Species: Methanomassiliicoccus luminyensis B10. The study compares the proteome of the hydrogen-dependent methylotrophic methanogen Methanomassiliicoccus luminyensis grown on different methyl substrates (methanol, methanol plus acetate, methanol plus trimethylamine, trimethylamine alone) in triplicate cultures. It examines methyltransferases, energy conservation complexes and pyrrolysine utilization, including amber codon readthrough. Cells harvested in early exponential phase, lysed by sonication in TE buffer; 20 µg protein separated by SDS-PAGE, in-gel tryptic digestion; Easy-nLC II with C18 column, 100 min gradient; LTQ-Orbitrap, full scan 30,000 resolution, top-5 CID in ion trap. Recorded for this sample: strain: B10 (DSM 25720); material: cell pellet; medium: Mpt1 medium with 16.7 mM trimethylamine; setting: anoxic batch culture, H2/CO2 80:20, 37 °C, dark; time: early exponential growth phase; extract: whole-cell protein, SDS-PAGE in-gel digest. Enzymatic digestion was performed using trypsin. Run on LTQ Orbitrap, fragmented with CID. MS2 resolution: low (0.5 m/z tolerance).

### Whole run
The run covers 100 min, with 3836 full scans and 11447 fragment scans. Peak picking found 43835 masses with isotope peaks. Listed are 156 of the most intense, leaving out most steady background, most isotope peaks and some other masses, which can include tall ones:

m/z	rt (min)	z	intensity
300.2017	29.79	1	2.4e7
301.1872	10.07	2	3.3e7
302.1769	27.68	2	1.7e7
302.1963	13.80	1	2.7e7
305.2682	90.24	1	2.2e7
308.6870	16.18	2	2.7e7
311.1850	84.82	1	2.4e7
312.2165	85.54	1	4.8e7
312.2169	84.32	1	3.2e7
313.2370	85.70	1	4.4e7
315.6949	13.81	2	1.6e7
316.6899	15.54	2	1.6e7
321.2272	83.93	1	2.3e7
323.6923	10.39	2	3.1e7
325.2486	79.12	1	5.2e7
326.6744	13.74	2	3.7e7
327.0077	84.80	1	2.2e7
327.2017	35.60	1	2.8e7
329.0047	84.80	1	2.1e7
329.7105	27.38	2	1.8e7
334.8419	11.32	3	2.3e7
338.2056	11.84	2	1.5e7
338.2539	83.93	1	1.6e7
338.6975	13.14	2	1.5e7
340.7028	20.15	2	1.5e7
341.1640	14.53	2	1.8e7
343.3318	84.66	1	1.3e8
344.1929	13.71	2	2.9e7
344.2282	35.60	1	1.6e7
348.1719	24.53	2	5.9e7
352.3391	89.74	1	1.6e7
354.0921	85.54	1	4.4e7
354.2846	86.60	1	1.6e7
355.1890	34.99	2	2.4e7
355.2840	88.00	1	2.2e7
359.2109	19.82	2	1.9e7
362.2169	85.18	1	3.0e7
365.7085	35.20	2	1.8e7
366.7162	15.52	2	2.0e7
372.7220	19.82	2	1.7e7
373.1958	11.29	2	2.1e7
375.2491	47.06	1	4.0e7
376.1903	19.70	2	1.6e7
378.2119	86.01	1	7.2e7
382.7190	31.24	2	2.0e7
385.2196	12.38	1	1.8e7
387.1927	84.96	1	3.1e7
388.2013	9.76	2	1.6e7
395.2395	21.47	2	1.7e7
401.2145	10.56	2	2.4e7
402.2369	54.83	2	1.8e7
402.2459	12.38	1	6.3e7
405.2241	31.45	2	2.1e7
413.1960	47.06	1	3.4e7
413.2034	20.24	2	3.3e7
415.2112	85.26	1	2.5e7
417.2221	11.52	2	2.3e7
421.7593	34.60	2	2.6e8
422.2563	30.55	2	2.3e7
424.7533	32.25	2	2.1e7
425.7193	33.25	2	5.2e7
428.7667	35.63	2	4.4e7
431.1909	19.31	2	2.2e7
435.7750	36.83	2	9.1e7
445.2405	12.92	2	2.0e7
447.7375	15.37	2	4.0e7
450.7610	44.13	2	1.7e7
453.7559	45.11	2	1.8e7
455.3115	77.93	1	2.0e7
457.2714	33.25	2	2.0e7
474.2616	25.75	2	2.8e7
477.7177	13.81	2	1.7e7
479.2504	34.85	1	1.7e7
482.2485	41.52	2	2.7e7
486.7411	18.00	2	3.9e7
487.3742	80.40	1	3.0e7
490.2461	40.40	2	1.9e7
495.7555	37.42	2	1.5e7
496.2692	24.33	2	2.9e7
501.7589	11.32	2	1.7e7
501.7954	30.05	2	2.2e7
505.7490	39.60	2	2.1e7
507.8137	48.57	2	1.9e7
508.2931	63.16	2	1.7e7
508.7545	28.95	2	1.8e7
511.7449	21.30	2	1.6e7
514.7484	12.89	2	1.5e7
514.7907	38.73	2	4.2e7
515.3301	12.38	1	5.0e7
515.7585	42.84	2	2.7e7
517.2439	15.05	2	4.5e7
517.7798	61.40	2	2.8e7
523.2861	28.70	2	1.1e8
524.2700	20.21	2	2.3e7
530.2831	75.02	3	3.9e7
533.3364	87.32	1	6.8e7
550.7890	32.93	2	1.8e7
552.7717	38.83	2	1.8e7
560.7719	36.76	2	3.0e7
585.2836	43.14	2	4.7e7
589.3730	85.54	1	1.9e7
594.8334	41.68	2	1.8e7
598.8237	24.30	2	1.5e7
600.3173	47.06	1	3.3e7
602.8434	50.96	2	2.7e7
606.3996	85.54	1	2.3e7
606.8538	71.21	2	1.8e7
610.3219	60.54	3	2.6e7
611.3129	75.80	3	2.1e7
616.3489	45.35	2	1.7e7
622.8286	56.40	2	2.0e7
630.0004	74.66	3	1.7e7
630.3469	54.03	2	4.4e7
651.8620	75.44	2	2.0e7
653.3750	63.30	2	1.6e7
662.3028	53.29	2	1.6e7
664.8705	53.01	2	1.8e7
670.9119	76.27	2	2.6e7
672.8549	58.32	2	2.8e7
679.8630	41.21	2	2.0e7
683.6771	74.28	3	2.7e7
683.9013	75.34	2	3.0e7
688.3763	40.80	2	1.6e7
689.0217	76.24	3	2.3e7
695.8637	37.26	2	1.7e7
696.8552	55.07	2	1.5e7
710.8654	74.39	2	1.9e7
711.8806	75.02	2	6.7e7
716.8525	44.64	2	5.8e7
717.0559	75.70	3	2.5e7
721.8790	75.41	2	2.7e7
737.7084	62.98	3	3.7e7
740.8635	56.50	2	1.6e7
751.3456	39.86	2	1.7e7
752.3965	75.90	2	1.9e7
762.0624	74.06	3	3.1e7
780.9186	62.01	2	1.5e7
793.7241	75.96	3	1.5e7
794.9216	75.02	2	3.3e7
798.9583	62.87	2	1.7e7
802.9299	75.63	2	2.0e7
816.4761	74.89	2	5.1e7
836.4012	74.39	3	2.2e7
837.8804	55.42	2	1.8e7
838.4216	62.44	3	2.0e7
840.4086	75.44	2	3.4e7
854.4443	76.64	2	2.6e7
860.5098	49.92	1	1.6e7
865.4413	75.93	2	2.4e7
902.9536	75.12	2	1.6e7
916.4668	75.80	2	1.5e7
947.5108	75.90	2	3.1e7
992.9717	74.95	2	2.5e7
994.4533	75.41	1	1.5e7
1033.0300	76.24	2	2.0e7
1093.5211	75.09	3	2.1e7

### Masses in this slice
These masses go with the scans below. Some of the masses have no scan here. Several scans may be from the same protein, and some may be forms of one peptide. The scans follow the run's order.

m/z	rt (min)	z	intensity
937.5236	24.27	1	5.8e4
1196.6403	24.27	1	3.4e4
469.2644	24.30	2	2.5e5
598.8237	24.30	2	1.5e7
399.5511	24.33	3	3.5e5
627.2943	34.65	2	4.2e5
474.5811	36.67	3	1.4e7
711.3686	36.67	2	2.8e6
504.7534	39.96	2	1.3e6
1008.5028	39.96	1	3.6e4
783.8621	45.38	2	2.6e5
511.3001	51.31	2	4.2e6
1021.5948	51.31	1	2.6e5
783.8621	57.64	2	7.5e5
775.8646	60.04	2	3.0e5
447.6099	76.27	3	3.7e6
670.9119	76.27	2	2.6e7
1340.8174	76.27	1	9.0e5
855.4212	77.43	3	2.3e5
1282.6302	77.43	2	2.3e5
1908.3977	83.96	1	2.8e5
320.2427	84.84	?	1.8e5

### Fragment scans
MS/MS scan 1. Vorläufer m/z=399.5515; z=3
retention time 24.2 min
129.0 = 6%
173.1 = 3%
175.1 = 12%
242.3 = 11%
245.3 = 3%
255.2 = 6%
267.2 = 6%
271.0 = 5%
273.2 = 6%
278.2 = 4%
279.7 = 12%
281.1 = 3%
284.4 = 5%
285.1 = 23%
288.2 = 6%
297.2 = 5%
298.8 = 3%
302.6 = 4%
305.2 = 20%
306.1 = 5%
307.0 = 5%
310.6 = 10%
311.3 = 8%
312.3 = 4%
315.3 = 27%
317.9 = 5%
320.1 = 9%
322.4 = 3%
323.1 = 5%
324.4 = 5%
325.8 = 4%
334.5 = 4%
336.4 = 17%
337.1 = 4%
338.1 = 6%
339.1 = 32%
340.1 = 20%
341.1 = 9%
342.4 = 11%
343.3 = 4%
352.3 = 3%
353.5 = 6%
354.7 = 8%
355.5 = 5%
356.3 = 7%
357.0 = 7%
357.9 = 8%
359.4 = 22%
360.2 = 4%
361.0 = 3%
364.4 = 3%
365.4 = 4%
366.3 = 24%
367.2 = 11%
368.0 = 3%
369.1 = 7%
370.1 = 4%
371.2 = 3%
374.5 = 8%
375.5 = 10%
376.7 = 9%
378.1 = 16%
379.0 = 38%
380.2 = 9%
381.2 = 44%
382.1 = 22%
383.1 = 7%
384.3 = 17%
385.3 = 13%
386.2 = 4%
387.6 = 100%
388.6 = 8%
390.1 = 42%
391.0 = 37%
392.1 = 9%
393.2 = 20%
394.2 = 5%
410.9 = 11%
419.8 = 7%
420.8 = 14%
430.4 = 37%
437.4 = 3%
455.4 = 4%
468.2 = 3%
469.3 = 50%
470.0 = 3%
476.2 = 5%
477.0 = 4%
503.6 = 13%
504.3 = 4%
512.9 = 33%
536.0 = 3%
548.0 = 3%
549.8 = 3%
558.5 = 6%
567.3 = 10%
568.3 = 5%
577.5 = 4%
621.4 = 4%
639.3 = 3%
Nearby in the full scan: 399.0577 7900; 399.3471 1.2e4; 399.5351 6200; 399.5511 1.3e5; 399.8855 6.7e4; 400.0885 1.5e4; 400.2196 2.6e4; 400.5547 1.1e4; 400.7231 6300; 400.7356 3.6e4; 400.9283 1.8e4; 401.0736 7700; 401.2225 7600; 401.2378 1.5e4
Match: ATSPGPGAQAAIR, near certain, 99%
From: Small ribosomal subunit protein uS11 (rps11p, R9T6A1, Methanomassiliicoccus intestinalis)
Peak labels: 175.1 is y1, 288.2 is y2, 359.4 is y3, 430.4 is y4, 315.3 is y6++, 420.8 is y9++, 469.3 is y10++, 512.9 is y11++, 173.1 is b2, 285.1 is b7++, 384.3 is b9++, 242.3 is b3-H2O, 375.5 is b9-H2O++, 410.9 is b10-H2O++

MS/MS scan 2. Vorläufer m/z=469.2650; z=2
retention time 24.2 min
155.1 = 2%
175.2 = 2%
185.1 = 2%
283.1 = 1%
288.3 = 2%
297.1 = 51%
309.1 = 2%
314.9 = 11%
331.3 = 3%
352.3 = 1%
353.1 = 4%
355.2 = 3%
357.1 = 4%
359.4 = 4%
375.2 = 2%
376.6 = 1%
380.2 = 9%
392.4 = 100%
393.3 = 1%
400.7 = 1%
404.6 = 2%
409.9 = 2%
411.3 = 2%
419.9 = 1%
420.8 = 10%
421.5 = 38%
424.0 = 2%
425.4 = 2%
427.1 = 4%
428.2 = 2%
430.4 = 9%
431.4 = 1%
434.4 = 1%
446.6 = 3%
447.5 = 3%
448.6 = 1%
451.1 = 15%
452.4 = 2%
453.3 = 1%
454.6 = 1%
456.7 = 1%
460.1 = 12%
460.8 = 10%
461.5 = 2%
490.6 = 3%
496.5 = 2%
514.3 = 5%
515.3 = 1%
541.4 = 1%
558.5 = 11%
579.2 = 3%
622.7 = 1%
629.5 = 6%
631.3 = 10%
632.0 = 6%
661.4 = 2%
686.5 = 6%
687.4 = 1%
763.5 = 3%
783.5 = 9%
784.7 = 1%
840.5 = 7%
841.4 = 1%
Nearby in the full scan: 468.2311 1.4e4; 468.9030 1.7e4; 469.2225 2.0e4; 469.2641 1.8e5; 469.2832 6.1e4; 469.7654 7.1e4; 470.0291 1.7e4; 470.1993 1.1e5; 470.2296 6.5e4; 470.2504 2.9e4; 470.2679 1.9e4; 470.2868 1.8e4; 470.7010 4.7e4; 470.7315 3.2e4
Relative to scan 1, this peptide measures about 259.12 Da lighter. The two peak together, so the shorter may have broken off the longer in the ion source. Shared peaks include that scan's y3, y4 and y9++.
Match: PGPGAQAAIR, near certain, 99%
From: Small ribosomal subunit protein uS11 (rps11p, R9T6A1, Methanomassiliicoccus intestinalis)
Peak labels: 359.4 is y3, 430.4 is y4, 558.5 is y5, 629.5 is y6, 686.5 is y7, 783.5 is y8, 392.4 is y8++, 840.5 is y9, 420.8 is y9++, 380.2 is b5, 579.2 is b7, 763.5 is b9, 460.1 is p-H2O++, 431.4 is y4 13C, 687.4 is y7 13C, 784.7 is y8 13C, 841.4 is y9 13C

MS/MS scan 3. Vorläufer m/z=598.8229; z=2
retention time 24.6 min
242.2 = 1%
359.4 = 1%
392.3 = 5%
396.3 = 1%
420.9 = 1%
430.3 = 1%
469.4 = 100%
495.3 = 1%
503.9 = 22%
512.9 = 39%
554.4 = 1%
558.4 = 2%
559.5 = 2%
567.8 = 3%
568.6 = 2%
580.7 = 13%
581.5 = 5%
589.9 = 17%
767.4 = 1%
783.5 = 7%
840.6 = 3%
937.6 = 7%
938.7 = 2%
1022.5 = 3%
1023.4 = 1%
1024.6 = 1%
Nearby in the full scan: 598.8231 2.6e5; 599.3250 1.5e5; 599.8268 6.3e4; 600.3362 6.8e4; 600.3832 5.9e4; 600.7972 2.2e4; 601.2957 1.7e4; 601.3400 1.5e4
The same neutral mass as scan 1, at another charge and at about the same time. The peaks in common include scan 1's y3, y4, y10++ and y11++.
Match: ATSPGPGAQAAIR, near certain, 99%
From: Small ribosomal subunit protein uS11 (rps11p, R9T6A1, Methanomassiliicoccus intestinalis)
Peak labels: 359.4 is y3, 430.3 is y4, 558.4 is y5, 783.5 is y8, 392.3 is y8++, 840.6 is y9, 937.6 is y10, 469.4 is y10++, 512.9 is y11++, 1022.5 is b12, 503.9 is y11-H2O++, 589.9 is p-H2O++, 938.7 is y10 13C, 1023.4 is b12 13C

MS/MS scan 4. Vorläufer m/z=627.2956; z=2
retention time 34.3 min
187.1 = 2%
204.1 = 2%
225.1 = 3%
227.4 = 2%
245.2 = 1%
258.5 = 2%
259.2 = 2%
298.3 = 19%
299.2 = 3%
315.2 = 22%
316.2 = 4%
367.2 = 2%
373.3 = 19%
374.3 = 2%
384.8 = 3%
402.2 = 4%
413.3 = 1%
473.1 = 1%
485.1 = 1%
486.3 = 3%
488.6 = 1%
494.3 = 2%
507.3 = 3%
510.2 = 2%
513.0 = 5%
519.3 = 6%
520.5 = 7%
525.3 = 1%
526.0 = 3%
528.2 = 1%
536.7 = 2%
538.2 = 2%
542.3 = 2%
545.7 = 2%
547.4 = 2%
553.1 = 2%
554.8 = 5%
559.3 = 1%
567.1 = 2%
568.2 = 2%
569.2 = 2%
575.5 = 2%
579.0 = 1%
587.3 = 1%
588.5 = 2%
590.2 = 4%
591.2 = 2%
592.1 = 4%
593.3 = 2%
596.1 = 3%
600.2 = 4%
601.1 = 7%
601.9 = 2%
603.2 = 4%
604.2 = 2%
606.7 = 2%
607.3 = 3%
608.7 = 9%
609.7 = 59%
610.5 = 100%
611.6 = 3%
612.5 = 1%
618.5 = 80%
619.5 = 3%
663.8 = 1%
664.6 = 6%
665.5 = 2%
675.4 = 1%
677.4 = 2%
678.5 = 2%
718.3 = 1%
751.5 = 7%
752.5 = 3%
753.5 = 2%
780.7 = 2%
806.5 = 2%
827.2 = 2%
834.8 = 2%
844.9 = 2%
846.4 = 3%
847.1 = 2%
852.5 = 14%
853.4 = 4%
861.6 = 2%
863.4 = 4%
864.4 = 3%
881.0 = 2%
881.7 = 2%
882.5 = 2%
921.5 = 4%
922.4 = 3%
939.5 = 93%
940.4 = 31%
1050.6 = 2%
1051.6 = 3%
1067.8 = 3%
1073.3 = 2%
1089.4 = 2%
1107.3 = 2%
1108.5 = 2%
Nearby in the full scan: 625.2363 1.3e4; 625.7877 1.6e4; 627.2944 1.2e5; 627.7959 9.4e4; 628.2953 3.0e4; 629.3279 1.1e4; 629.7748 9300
Match: WQSTSGSFPEK, near certain, 99%
From: ArsR family transcriptional regulator (MMINT_17490, U5Q2F1, Methanomassiliicoccus intestinalis)
Peak labels: 373.3 is y3, 520.5 is y4, 607.3 is y5, 751.5 is y7, 852.5 is y8, 939.5 is y9, 315.2 is b2, 402.2 is b3, 921.5 is y9-H2O, 298.3 is b2-NH3, 486.3 is b4-NH3, 863.4 is b8-H2O, 618.5 is p-H2O++, 752.5 is y7 13C, 940.4 is y9 13C

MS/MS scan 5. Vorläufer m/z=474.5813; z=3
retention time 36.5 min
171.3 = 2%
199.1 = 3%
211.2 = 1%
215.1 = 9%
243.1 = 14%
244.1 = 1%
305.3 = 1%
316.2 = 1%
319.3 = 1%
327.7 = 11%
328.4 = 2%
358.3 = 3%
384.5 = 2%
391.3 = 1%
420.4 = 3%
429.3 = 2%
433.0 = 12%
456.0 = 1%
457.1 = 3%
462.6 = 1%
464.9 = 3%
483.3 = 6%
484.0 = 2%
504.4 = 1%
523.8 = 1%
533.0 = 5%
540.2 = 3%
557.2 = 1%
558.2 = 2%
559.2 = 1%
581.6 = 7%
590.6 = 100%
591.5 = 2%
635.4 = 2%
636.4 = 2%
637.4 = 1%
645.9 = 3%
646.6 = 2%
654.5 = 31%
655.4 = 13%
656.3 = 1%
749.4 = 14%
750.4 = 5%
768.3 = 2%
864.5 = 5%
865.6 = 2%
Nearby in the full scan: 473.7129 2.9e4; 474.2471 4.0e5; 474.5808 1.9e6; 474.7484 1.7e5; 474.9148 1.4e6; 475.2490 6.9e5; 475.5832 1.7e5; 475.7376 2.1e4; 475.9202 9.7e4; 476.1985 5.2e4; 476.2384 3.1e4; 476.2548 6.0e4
Match: IEDVTPIPHDGTK, near certain, 99%
From: Small ribosomal subunit protein uS11 (rps11p, R9T6A1, Methanomassiliicoccus intestinalis)
Peak labels: 420.4 is y4, 654.5 is y6, 327.7 is y6++, 864.5 is y8, 433.0 is y8++, 483.3 is y9++, 533.0 is y10++, 590.6 is y11++, 243.1 is b2, 358.3 is b3, 457.1 is b4, 768.3 is b7, 749.4 is y7-H2O, 581.6 is y11-H2O++, 645.9 is y12-H2O++, 215.1 is a2, 750.4 is y7-H2O 13C

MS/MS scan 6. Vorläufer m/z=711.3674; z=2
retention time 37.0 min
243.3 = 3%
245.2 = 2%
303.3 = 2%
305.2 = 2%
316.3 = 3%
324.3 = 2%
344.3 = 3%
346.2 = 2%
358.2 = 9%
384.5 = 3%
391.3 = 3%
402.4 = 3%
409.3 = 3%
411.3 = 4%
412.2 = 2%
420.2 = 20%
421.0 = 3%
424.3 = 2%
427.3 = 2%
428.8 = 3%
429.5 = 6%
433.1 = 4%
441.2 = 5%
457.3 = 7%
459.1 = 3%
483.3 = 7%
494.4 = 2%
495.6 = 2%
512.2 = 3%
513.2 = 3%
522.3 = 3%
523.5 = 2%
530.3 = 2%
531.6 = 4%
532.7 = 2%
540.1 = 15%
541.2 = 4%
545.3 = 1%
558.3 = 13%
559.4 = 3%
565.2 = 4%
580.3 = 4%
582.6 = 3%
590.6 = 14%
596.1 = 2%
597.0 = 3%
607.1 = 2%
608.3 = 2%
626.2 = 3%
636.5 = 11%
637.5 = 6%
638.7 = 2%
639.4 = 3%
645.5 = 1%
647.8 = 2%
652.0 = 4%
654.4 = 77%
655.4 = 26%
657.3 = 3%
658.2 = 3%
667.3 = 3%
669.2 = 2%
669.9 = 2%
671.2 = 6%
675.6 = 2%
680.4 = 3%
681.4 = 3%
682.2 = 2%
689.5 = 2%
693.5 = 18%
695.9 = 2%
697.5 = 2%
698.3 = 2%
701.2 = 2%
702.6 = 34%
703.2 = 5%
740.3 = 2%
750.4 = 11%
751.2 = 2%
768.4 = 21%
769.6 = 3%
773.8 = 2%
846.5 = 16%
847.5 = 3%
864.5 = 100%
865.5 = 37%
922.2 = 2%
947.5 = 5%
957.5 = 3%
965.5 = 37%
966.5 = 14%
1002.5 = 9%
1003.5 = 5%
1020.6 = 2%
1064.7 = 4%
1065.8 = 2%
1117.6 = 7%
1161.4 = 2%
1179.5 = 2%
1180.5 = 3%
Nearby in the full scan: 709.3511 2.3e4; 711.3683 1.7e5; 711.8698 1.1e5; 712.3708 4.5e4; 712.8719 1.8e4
The same neutral mass as scan 5, in a different charge state and at about the same time. Recurring here: scan 5's b2, b3, b4, b7, y4, y6, y8 and y11++.
Match: IEDVTPIPHDGTK, near certain, 99%
From: Small ribosomal subunit protein uS11 (rps11p, R9T6A1, Methanomassiliicoccus intestinalis)
Peak labels: 305.2 is y3, 420.2 is y4, 654.4 is y6, 864.5 is y8, 965.5 is y9, 1064.7 is y10, 1179.5 is y11, 590.6 is y11++, 243.3 is b2, 358.2 is b3, 457.3 is b4, 558.3 is b5, 768.4 is b7, 1002.5 is b9, 1117.6 is b10, 846.5 is y8-H2O, 947.5 is y9-H2O, 530.3 is a5, 750.4 is b7-H2O or y7-NH3, 702.6 is p-H2O++, 421.0 is y4 13C, 559.4 is b5 13C, 966.5 is y9 13C, 1003.5 is b9 13C, 1065.8 is y10 13C

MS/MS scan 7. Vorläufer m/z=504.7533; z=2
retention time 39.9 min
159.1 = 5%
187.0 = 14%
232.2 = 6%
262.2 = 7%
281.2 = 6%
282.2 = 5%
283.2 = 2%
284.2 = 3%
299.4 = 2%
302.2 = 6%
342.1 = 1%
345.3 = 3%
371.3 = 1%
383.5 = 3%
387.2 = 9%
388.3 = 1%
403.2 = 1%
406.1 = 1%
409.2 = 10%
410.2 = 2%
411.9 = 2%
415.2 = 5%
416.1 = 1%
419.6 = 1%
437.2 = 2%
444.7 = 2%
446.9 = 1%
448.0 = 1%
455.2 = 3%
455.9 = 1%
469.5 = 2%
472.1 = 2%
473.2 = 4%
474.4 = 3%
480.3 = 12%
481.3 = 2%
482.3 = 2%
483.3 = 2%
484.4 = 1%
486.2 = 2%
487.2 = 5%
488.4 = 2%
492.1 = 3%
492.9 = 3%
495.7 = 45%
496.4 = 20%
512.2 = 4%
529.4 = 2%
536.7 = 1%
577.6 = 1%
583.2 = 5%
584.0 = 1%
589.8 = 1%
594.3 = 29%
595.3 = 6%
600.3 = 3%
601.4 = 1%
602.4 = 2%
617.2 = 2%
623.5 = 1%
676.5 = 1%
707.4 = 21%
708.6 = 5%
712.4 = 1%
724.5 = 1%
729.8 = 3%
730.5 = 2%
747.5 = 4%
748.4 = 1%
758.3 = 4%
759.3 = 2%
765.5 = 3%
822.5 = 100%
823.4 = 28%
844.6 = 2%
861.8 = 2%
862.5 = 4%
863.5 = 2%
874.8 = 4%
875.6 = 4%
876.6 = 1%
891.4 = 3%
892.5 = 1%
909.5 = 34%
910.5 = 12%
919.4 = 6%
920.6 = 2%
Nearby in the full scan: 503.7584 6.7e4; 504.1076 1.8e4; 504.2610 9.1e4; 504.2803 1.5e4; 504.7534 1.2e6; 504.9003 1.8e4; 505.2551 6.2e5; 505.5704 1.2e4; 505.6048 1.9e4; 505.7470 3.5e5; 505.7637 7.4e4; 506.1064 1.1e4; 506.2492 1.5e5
Match: VSDLNAFDK, near certain, 99%
From: arginine decarboxylase (MMINT_03300, R9T5C4, Methanomassiliicoccus intestinalis)
Peak labels: 262.2 is y2, 409.2 is y3, 480.3 is y4, 594.3 is y5, 707.4 is y6, 822.5 is y7, 909.5 is y8, 455.2 is y8++, 187.0 is b2, 302.2 is b3, 415.2 is b4, 529.4 is b5, 600.3 is b6, 747.5 is b7, 862.5 is b8, 891.4 is y8-H2O, 284.2 is b3-H2O, 159.1 is a2, 387.2 is a4, 495.7 is p-H2O++, 410.2 is y3 13C, 416.1 is b4 13C, 481.3 is y4 13C, 595.3 is y5 13C, 601.4 is b6 13C, 708.6 is y6 13C, 748.4 is b7 13C, 823.4 is y7 13C, 863.5 is b8 13C, 910.5 is y8 13C

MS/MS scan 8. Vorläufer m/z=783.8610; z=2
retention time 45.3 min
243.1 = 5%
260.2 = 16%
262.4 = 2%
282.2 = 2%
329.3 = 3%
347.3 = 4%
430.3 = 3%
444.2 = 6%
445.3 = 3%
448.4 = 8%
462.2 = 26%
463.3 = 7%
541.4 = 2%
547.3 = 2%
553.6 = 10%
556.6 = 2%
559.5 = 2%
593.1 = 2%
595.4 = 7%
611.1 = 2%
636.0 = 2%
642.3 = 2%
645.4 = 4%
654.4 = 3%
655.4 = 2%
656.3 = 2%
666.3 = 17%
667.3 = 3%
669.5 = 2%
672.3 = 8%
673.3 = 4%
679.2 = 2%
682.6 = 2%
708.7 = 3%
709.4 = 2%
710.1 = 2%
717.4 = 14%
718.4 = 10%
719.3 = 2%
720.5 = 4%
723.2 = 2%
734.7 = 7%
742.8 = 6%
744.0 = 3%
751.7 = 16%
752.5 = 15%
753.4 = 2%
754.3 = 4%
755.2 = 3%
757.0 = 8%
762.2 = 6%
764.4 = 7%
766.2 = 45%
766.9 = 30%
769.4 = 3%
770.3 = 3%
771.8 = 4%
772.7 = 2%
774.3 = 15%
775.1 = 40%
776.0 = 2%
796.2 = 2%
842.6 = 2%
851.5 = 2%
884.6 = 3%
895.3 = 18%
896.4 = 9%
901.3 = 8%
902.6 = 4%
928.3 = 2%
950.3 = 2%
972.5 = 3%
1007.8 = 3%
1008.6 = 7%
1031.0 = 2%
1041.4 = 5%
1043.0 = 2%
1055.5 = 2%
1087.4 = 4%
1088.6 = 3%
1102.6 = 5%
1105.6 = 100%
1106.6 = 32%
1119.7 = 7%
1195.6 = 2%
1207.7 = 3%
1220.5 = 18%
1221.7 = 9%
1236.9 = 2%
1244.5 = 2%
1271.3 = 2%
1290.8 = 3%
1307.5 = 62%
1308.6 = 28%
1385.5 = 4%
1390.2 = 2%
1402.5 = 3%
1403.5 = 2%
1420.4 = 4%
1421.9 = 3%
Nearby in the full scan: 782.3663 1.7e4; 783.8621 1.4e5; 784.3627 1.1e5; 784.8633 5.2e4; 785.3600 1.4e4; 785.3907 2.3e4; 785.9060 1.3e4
Match: MQSDPLNDAM(+15.99)STIK, near certain, 99%
From: Small ribosomal subunit protein uS8 (rps8p, R9T5J3, Methanomassiliicoccus intestinalis)
Peak labels: 260.2 is y2, 595.4 is y5, 666.3 is y6, 895.3 is y8, 1008.6 is y9, 1105.6 is y10, 553.6 is y10++, 1220.5 is y11, 347.3 is b3, 462.2 is b4, 672.3 is b6, 901.3 is b8, 972.5 is b9, 430.3 is y4-H2O, 764.4 is y7-NH3, 243.1 is b2-NH3, 329.3 is b3-H2O, 444.2 is b4-H2O, 1402.5 is b13-H2O, 448.4 is y4 or y8++, 1307.5 is b12 or y12, 775.1 is p-H2O++, 463.3 is b4 13C, 667.3 is y6 13C, 673.3 is b6 13C, 896.4 is y8 13C, 1106.6 is y10 13C, 1221.7 is y11 13C, 1403.5 is b13-H2O 13C

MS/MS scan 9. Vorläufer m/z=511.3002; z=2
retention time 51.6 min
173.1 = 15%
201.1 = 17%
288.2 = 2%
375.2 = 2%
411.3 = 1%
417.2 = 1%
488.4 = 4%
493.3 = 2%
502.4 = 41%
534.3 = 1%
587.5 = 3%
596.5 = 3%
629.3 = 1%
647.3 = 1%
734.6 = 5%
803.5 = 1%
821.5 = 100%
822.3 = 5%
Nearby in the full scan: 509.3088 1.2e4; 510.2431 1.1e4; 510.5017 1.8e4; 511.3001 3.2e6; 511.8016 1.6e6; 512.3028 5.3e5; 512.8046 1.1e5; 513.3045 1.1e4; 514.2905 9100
Match: TVSFVIVEK, near certain, 99%
From: Small ribosomal subunit protein uS17 (rps17, R9T8X6, Methanomassiliicoccus intestinalis)
Peak labels: 375.2 is y3, 488.4 is y4, 587.5 is y5, 734.6 is y6, 821.5 is y7, 201.1 is b2, 288.2 is b3, 534.3 is b5, 647.3 is b6, 803.5 is y7-H2O, 417.2 is b4-H2O, 173.1 is a2, 502.4 is p-H2O++, 822.3 is y7 13C

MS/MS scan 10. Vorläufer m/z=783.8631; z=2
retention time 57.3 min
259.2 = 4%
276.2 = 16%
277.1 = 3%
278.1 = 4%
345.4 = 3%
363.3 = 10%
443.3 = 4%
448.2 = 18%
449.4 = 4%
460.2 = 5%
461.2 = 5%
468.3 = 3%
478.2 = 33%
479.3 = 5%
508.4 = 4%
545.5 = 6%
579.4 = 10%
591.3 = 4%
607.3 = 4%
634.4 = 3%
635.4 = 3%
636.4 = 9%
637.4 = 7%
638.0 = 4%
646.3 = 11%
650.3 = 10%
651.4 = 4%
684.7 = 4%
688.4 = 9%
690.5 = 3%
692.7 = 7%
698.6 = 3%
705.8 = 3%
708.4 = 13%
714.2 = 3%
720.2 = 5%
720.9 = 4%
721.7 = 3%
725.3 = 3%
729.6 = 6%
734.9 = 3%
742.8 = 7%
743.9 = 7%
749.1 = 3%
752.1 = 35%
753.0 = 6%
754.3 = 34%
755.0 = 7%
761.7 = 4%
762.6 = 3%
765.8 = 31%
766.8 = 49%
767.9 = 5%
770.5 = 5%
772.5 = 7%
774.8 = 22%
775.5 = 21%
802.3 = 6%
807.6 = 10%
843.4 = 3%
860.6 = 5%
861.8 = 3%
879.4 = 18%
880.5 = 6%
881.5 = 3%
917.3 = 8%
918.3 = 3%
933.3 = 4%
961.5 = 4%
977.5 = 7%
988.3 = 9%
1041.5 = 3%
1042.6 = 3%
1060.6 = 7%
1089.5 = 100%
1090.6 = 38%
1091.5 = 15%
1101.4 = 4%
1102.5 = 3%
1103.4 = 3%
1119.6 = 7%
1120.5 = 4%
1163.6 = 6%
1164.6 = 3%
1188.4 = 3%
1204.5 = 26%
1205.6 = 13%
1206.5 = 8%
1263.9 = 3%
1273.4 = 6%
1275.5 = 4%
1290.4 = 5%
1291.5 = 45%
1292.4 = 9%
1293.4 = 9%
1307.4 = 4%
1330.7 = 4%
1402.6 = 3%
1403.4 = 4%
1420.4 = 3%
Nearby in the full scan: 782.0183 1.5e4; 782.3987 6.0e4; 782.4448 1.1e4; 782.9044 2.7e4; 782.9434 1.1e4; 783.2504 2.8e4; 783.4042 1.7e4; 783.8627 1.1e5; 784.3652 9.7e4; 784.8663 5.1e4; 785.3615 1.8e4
Match: M(+15.99)QSDPLNDAMSTIK, near certain, 99%
From: Small ribosomal subunit protein uS8 (rps8p, R9T5J3, Methanomassiliicoccus intestinalis)
Peak labels: 448.2 is y4, 579.4 is y5, 650.3 is y6, 879.4 is y8, 1089.5 is y10, 1204.5 is y11, 1291.5 is y12, 646.3 is y12++, 276.2 is b2, 363.3 is b3, 478.2 is b4, 688.4 is b6, 802.3 is b7, 917.3 is b8, 988.3 is b9, 1119.6 is b10, 1307.4 is b12, 259.2 is b2-NH3, 460.2 is b4-H2O, 1101.4 is b10-H2O, 1188.4 is b11-H2O, 1290.4 is b12-NH3, 774.8 is p-H2O++, 479.3 is b4 13C, 651.4 is y6 13C, 880.5 is y8 13C, 918.3 is b8 13C, 1090.6 is y10 13C, 1120.5 is b10 13C, 1205.6 is y11 13C, 1292.4 is y12 13C

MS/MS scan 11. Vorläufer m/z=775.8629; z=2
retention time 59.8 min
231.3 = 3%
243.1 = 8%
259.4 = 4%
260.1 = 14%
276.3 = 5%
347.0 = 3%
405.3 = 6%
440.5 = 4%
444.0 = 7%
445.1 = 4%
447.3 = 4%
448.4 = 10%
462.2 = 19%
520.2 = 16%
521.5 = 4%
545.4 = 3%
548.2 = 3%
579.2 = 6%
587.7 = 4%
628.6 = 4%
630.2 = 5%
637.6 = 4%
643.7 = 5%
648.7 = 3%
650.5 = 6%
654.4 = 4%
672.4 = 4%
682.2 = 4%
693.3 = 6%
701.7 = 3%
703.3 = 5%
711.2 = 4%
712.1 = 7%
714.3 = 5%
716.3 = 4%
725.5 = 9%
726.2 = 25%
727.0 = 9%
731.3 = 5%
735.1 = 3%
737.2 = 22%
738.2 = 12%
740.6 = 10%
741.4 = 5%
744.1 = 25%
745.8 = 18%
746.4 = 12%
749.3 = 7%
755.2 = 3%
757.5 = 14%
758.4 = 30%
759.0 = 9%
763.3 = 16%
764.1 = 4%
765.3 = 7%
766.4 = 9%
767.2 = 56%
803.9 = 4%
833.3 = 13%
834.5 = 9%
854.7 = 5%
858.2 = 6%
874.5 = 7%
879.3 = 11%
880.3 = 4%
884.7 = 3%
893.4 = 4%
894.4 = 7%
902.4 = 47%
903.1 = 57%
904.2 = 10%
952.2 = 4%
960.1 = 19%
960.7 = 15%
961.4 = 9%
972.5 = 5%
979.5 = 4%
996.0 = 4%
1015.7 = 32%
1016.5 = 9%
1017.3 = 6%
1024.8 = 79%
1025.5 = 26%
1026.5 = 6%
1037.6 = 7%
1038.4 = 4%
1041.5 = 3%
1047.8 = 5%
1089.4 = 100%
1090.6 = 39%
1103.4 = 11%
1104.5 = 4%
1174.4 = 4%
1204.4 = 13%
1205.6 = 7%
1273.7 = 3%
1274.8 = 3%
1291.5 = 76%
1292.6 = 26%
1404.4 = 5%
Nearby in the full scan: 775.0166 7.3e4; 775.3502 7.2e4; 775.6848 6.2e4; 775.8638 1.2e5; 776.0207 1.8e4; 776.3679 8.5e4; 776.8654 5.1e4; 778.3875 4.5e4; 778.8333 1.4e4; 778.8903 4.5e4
Against scan 8, the neutral mass is about 16.00 Da lighter. Shared peaks include that scan's b3, b4, b6 and b9. Shifted by that mass: scan 8's y5 to 579.2, y8 to 879.3, y10 to 1089.4, y11 to 1204.4.
Match: MQSDPLNDAMSTIK, near certain, 99%
From: Small ribosomal subunit protein uS8 (rps8p, R9T5J3, Methanomassiliicoccus intestinalis)
Peak labels: 448.4 is y4, 579.2 is y5, 765.3 is y7, 879.3 is y8, 1089.4 is y10, 1204.4 is y11, 347.0 is b3, 462.2 is b4, 672.4 is b6, 972.5 is b9, 1103.4 is b10, 444.0 is b4-H2O, 260.1 is y2 or b2, 1291.5 is y12 or b12, 767.2 is p-H2O++, 880.3 is y8 13C, 1090.6 is y10 13C, 1104.5 is b10 13C, 1205.6 is y11 13C

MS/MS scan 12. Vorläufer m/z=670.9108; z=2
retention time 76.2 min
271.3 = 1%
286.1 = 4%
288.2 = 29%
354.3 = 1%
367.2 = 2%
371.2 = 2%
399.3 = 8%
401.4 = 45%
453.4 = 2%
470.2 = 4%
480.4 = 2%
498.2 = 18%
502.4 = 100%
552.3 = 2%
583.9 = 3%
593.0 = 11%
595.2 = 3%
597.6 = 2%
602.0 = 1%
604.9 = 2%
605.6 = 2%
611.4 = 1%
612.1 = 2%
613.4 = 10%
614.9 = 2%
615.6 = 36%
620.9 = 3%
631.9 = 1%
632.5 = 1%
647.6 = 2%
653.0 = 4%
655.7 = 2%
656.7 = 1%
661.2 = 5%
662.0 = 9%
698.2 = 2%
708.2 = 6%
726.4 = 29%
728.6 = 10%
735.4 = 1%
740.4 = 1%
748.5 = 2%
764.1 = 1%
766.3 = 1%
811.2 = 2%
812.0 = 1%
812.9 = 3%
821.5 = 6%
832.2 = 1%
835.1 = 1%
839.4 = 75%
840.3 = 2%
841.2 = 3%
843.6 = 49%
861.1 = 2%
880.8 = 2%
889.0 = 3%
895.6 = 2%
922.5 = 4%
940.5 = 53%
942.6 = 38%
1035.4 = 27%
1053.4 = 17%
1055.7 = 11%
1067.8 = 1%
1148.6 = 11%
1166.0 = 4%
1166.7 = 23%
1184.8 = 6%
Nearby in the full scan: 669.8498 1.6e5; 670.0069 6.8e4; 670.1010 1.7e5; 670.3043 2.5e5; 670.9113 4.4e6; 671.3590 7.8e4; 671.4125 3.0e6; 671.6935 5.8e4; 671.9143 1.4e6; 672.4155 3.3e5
Match: GVEIVDIITLLR, near certain, 99%
From: Heterodisulfide reductase subunit C (MMINT_03240, R9T5C2, Methanomassiliicoccus intestinalis)
Peak labels: 288.2 is y2, 401.4 is y3, 502.4 is y4, 615.6 is y5, 728.6 is y6, 843.6 is y7, 942.6 is y8, 1055.7 is y9, 1184.8 is y10, 593.0 is y10++, 286.1 is b3, 399.3 is b4, 498.2 is b5, 613.4 is b6, 726.4 is b7, 839.4 is b8, 940.5 is b9, 1166.7 is b11, 595.2 is b6-H2O, 821.5 is b8-H2O, 922.5 is b9-H2O, 1148.6 is b11-H2O, 470.2 is a5, 662.0 is p-H2O++, 840.3 is b8 13C

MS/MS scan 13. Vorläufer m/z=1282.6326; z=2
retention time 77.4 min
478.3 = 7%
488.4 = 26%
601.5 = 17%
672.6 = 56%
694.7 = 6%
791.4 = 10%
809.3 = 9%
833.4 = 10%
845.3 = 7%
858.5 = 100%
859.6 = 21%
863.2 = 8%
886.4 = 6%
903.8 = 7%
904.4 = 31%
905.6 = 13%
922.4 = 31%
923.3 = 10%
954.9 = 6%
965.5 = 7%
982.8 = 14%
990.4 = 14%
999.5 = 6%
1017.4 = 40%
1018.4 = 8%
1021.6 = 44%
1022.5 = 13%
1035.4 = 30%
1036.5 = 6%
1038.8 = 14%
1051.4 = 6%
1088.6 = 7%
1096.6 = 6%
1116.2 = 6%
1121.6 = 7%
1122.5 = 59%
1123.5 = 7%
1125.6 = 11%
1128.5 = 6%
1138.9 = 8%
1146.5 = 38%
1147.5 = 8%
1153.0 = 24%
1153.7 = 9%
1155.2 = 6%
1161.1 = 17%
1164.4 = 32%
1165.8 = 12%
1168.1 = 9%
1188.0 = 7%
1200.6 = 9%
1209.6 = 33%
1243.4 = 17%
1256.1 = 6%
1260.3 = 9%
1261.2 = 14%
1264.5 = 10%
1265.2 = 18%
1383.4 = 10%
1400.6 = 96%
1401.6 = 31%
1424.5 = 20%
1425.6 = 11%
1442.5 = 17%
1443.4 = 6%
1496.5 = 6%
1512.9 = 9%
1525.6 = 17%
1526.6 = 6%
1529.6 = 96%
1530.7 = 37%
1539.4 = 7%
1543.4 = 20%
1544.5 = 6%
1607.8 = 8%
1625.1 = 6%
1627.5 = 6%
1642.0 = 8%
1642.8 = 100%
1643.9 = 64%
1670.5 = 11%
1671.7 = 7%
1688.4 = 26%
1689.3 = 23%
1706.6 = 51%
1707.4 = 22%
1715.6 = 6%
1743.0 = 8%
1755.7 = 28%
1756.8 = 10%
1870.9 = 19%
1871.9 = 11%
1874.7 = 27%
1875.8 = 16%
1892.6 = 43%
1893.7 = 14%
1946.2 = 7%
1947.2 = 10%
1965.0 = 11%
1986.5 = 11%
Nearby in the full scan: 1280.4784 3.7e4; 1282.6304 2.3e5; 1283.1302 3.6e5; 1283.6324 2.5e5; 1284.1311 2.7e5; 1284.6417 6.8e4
Match: ATAAYTDDILEDYTYWALDLIK, near certain, 99%
From: McrA (mcrA, G3EKH7, Methanomassiliicoccus luminyensis)
Peak labels: 488.4 is y4, 601.5 is y5, 672.6 is y6, 858.5 is y7, 1021.6 is y8, 1122.5 is y9, 1400.6 is y11, 1529.6 is y12, 1642.8 is y13, 1755.7 is y14, 1870.9 is y15, 1125.6 is y18++, 1161.1 is y19++, 478.3 is b5, 809.3 is b8, 922.4 is b9, 1035.4 is b10, 1164.4 is b11, 1442.5 is b13, 1543.4 is b14, 1706.6 is b15, 1892.6 is b16, 791.4 is b8-H2O, 904.4 is b9-H2O, 1017.4 is b10-H2O, 1146.5 is b11-H2O, 1424.5 is b13-H2O, 1525.6 is b14-H2O, 1874.7 is b16-H2O, 859.6 is y7 13C, 905.6 is b9-H2O 13C, 923.3 is b9 13C, 1018.4 is b10-H2O 13C, 1022.5 is y8 13C, 1036.5 is b10 13C, 1123.5 is y9 13C, 1147.5 is b11-H2O 13C, 1401.6 is y11 13C, 1425.6 is b13-H2O 13C, 1443.4 is b13 13C, 1526.6 is b14-H2O 13C, 1530.7 is y12 13C, 1544.5 is b14 13C, 1643.9 is y13 13C, 1707.4 is b15 13C, 1756.8 is y14 13C, 1871.9 is y15 13C, 1875.8 is b16-H2O 13C, 1893.7 is b16 13C

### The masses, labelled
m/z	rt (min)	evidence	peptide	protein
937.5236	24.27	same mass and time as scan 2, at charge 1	PGPGAQAAIR	rps11p
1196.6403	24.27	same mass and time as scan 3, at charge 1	ATSPGPGAQAAIR	rps11p
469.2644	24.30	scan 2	PGPGAQAAIR	rps11p
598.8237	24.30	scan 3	ATSPGPGAQAAIR	rps11p
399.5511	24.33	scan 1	ATSPGPGAQAAIR	rps11p
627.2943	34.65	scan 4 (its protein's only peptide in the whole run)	WQSTSGSFPEK	ArsR family transcriptional regulator (U5Q2F1) (rests on one peptide)
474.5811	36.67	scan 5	IEDVTPIPHDGTK	rps11p
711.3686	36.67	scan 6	IEDVTPIPHDGTK	rps11p
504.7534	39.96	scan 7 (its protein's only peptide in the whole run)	VSDLNAFDK	arginine decarboxylase (R9T5C4) (rests on one peptide)
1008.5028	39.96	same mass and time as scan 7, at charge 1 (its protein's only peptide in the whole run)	VSDLNAFDK	arginine decarboxylase (R9T5C4) (rests on one peptide)
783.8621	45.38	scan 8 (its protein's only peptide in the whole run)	MQSDPLNDAM(+15.99)STIK	rps8p (rests on one peptide)
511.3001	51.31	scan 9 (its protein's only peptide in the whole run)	TVSFVIVEK	rps17 (rests on one peptide)
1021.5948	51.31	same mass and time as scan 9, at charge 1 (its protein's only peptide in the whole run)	TVSFVIVEK	rps17 (rests on one peptide)
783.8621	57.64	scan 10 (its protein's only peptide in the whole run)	M(+15.99)QSDPLNDAMSTIK	rps8p (rests on one peptide)
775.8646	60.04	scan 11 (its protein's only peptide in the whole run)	MQSDPLNDAMSTIK	rps8p (rests on one peptide)
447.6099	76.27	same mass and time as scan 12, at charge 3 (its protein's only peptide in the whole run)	GVEIVDIITLLR	Heterodisulfide reductase subunit C (R9T5C2) (rests on one peptide)
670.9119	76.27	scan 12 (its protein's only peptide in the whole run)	GVEIVDIITLLR	Heterodisulfide reductase subunit C (R9T5C2) (rests on one peptide)
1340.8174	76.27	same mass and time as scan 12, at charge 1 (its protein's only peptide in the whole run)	GVEIVDIITLLR	Heterodisulfide reductase subunit C (R9T5C2) (rests on one peptide)
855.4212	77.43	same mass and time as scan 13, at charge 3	ATAAYTDDILEDYTYWALDLIK	mcrA
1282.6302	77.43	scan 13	ATAAYTDDILEDYTYWALDLIK	mcrA
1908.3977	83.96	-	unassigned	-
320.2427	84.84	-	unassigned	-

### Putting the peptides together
- Scans 1, 2, 3, 5 and 6: 3 peptides of Small ribosomal subunit protein uS11 (rps11p, R9T6A1, Methanomassiliicoccus intestinalis). These scans cover residues 81-93 and 105-117 of its 127 residues.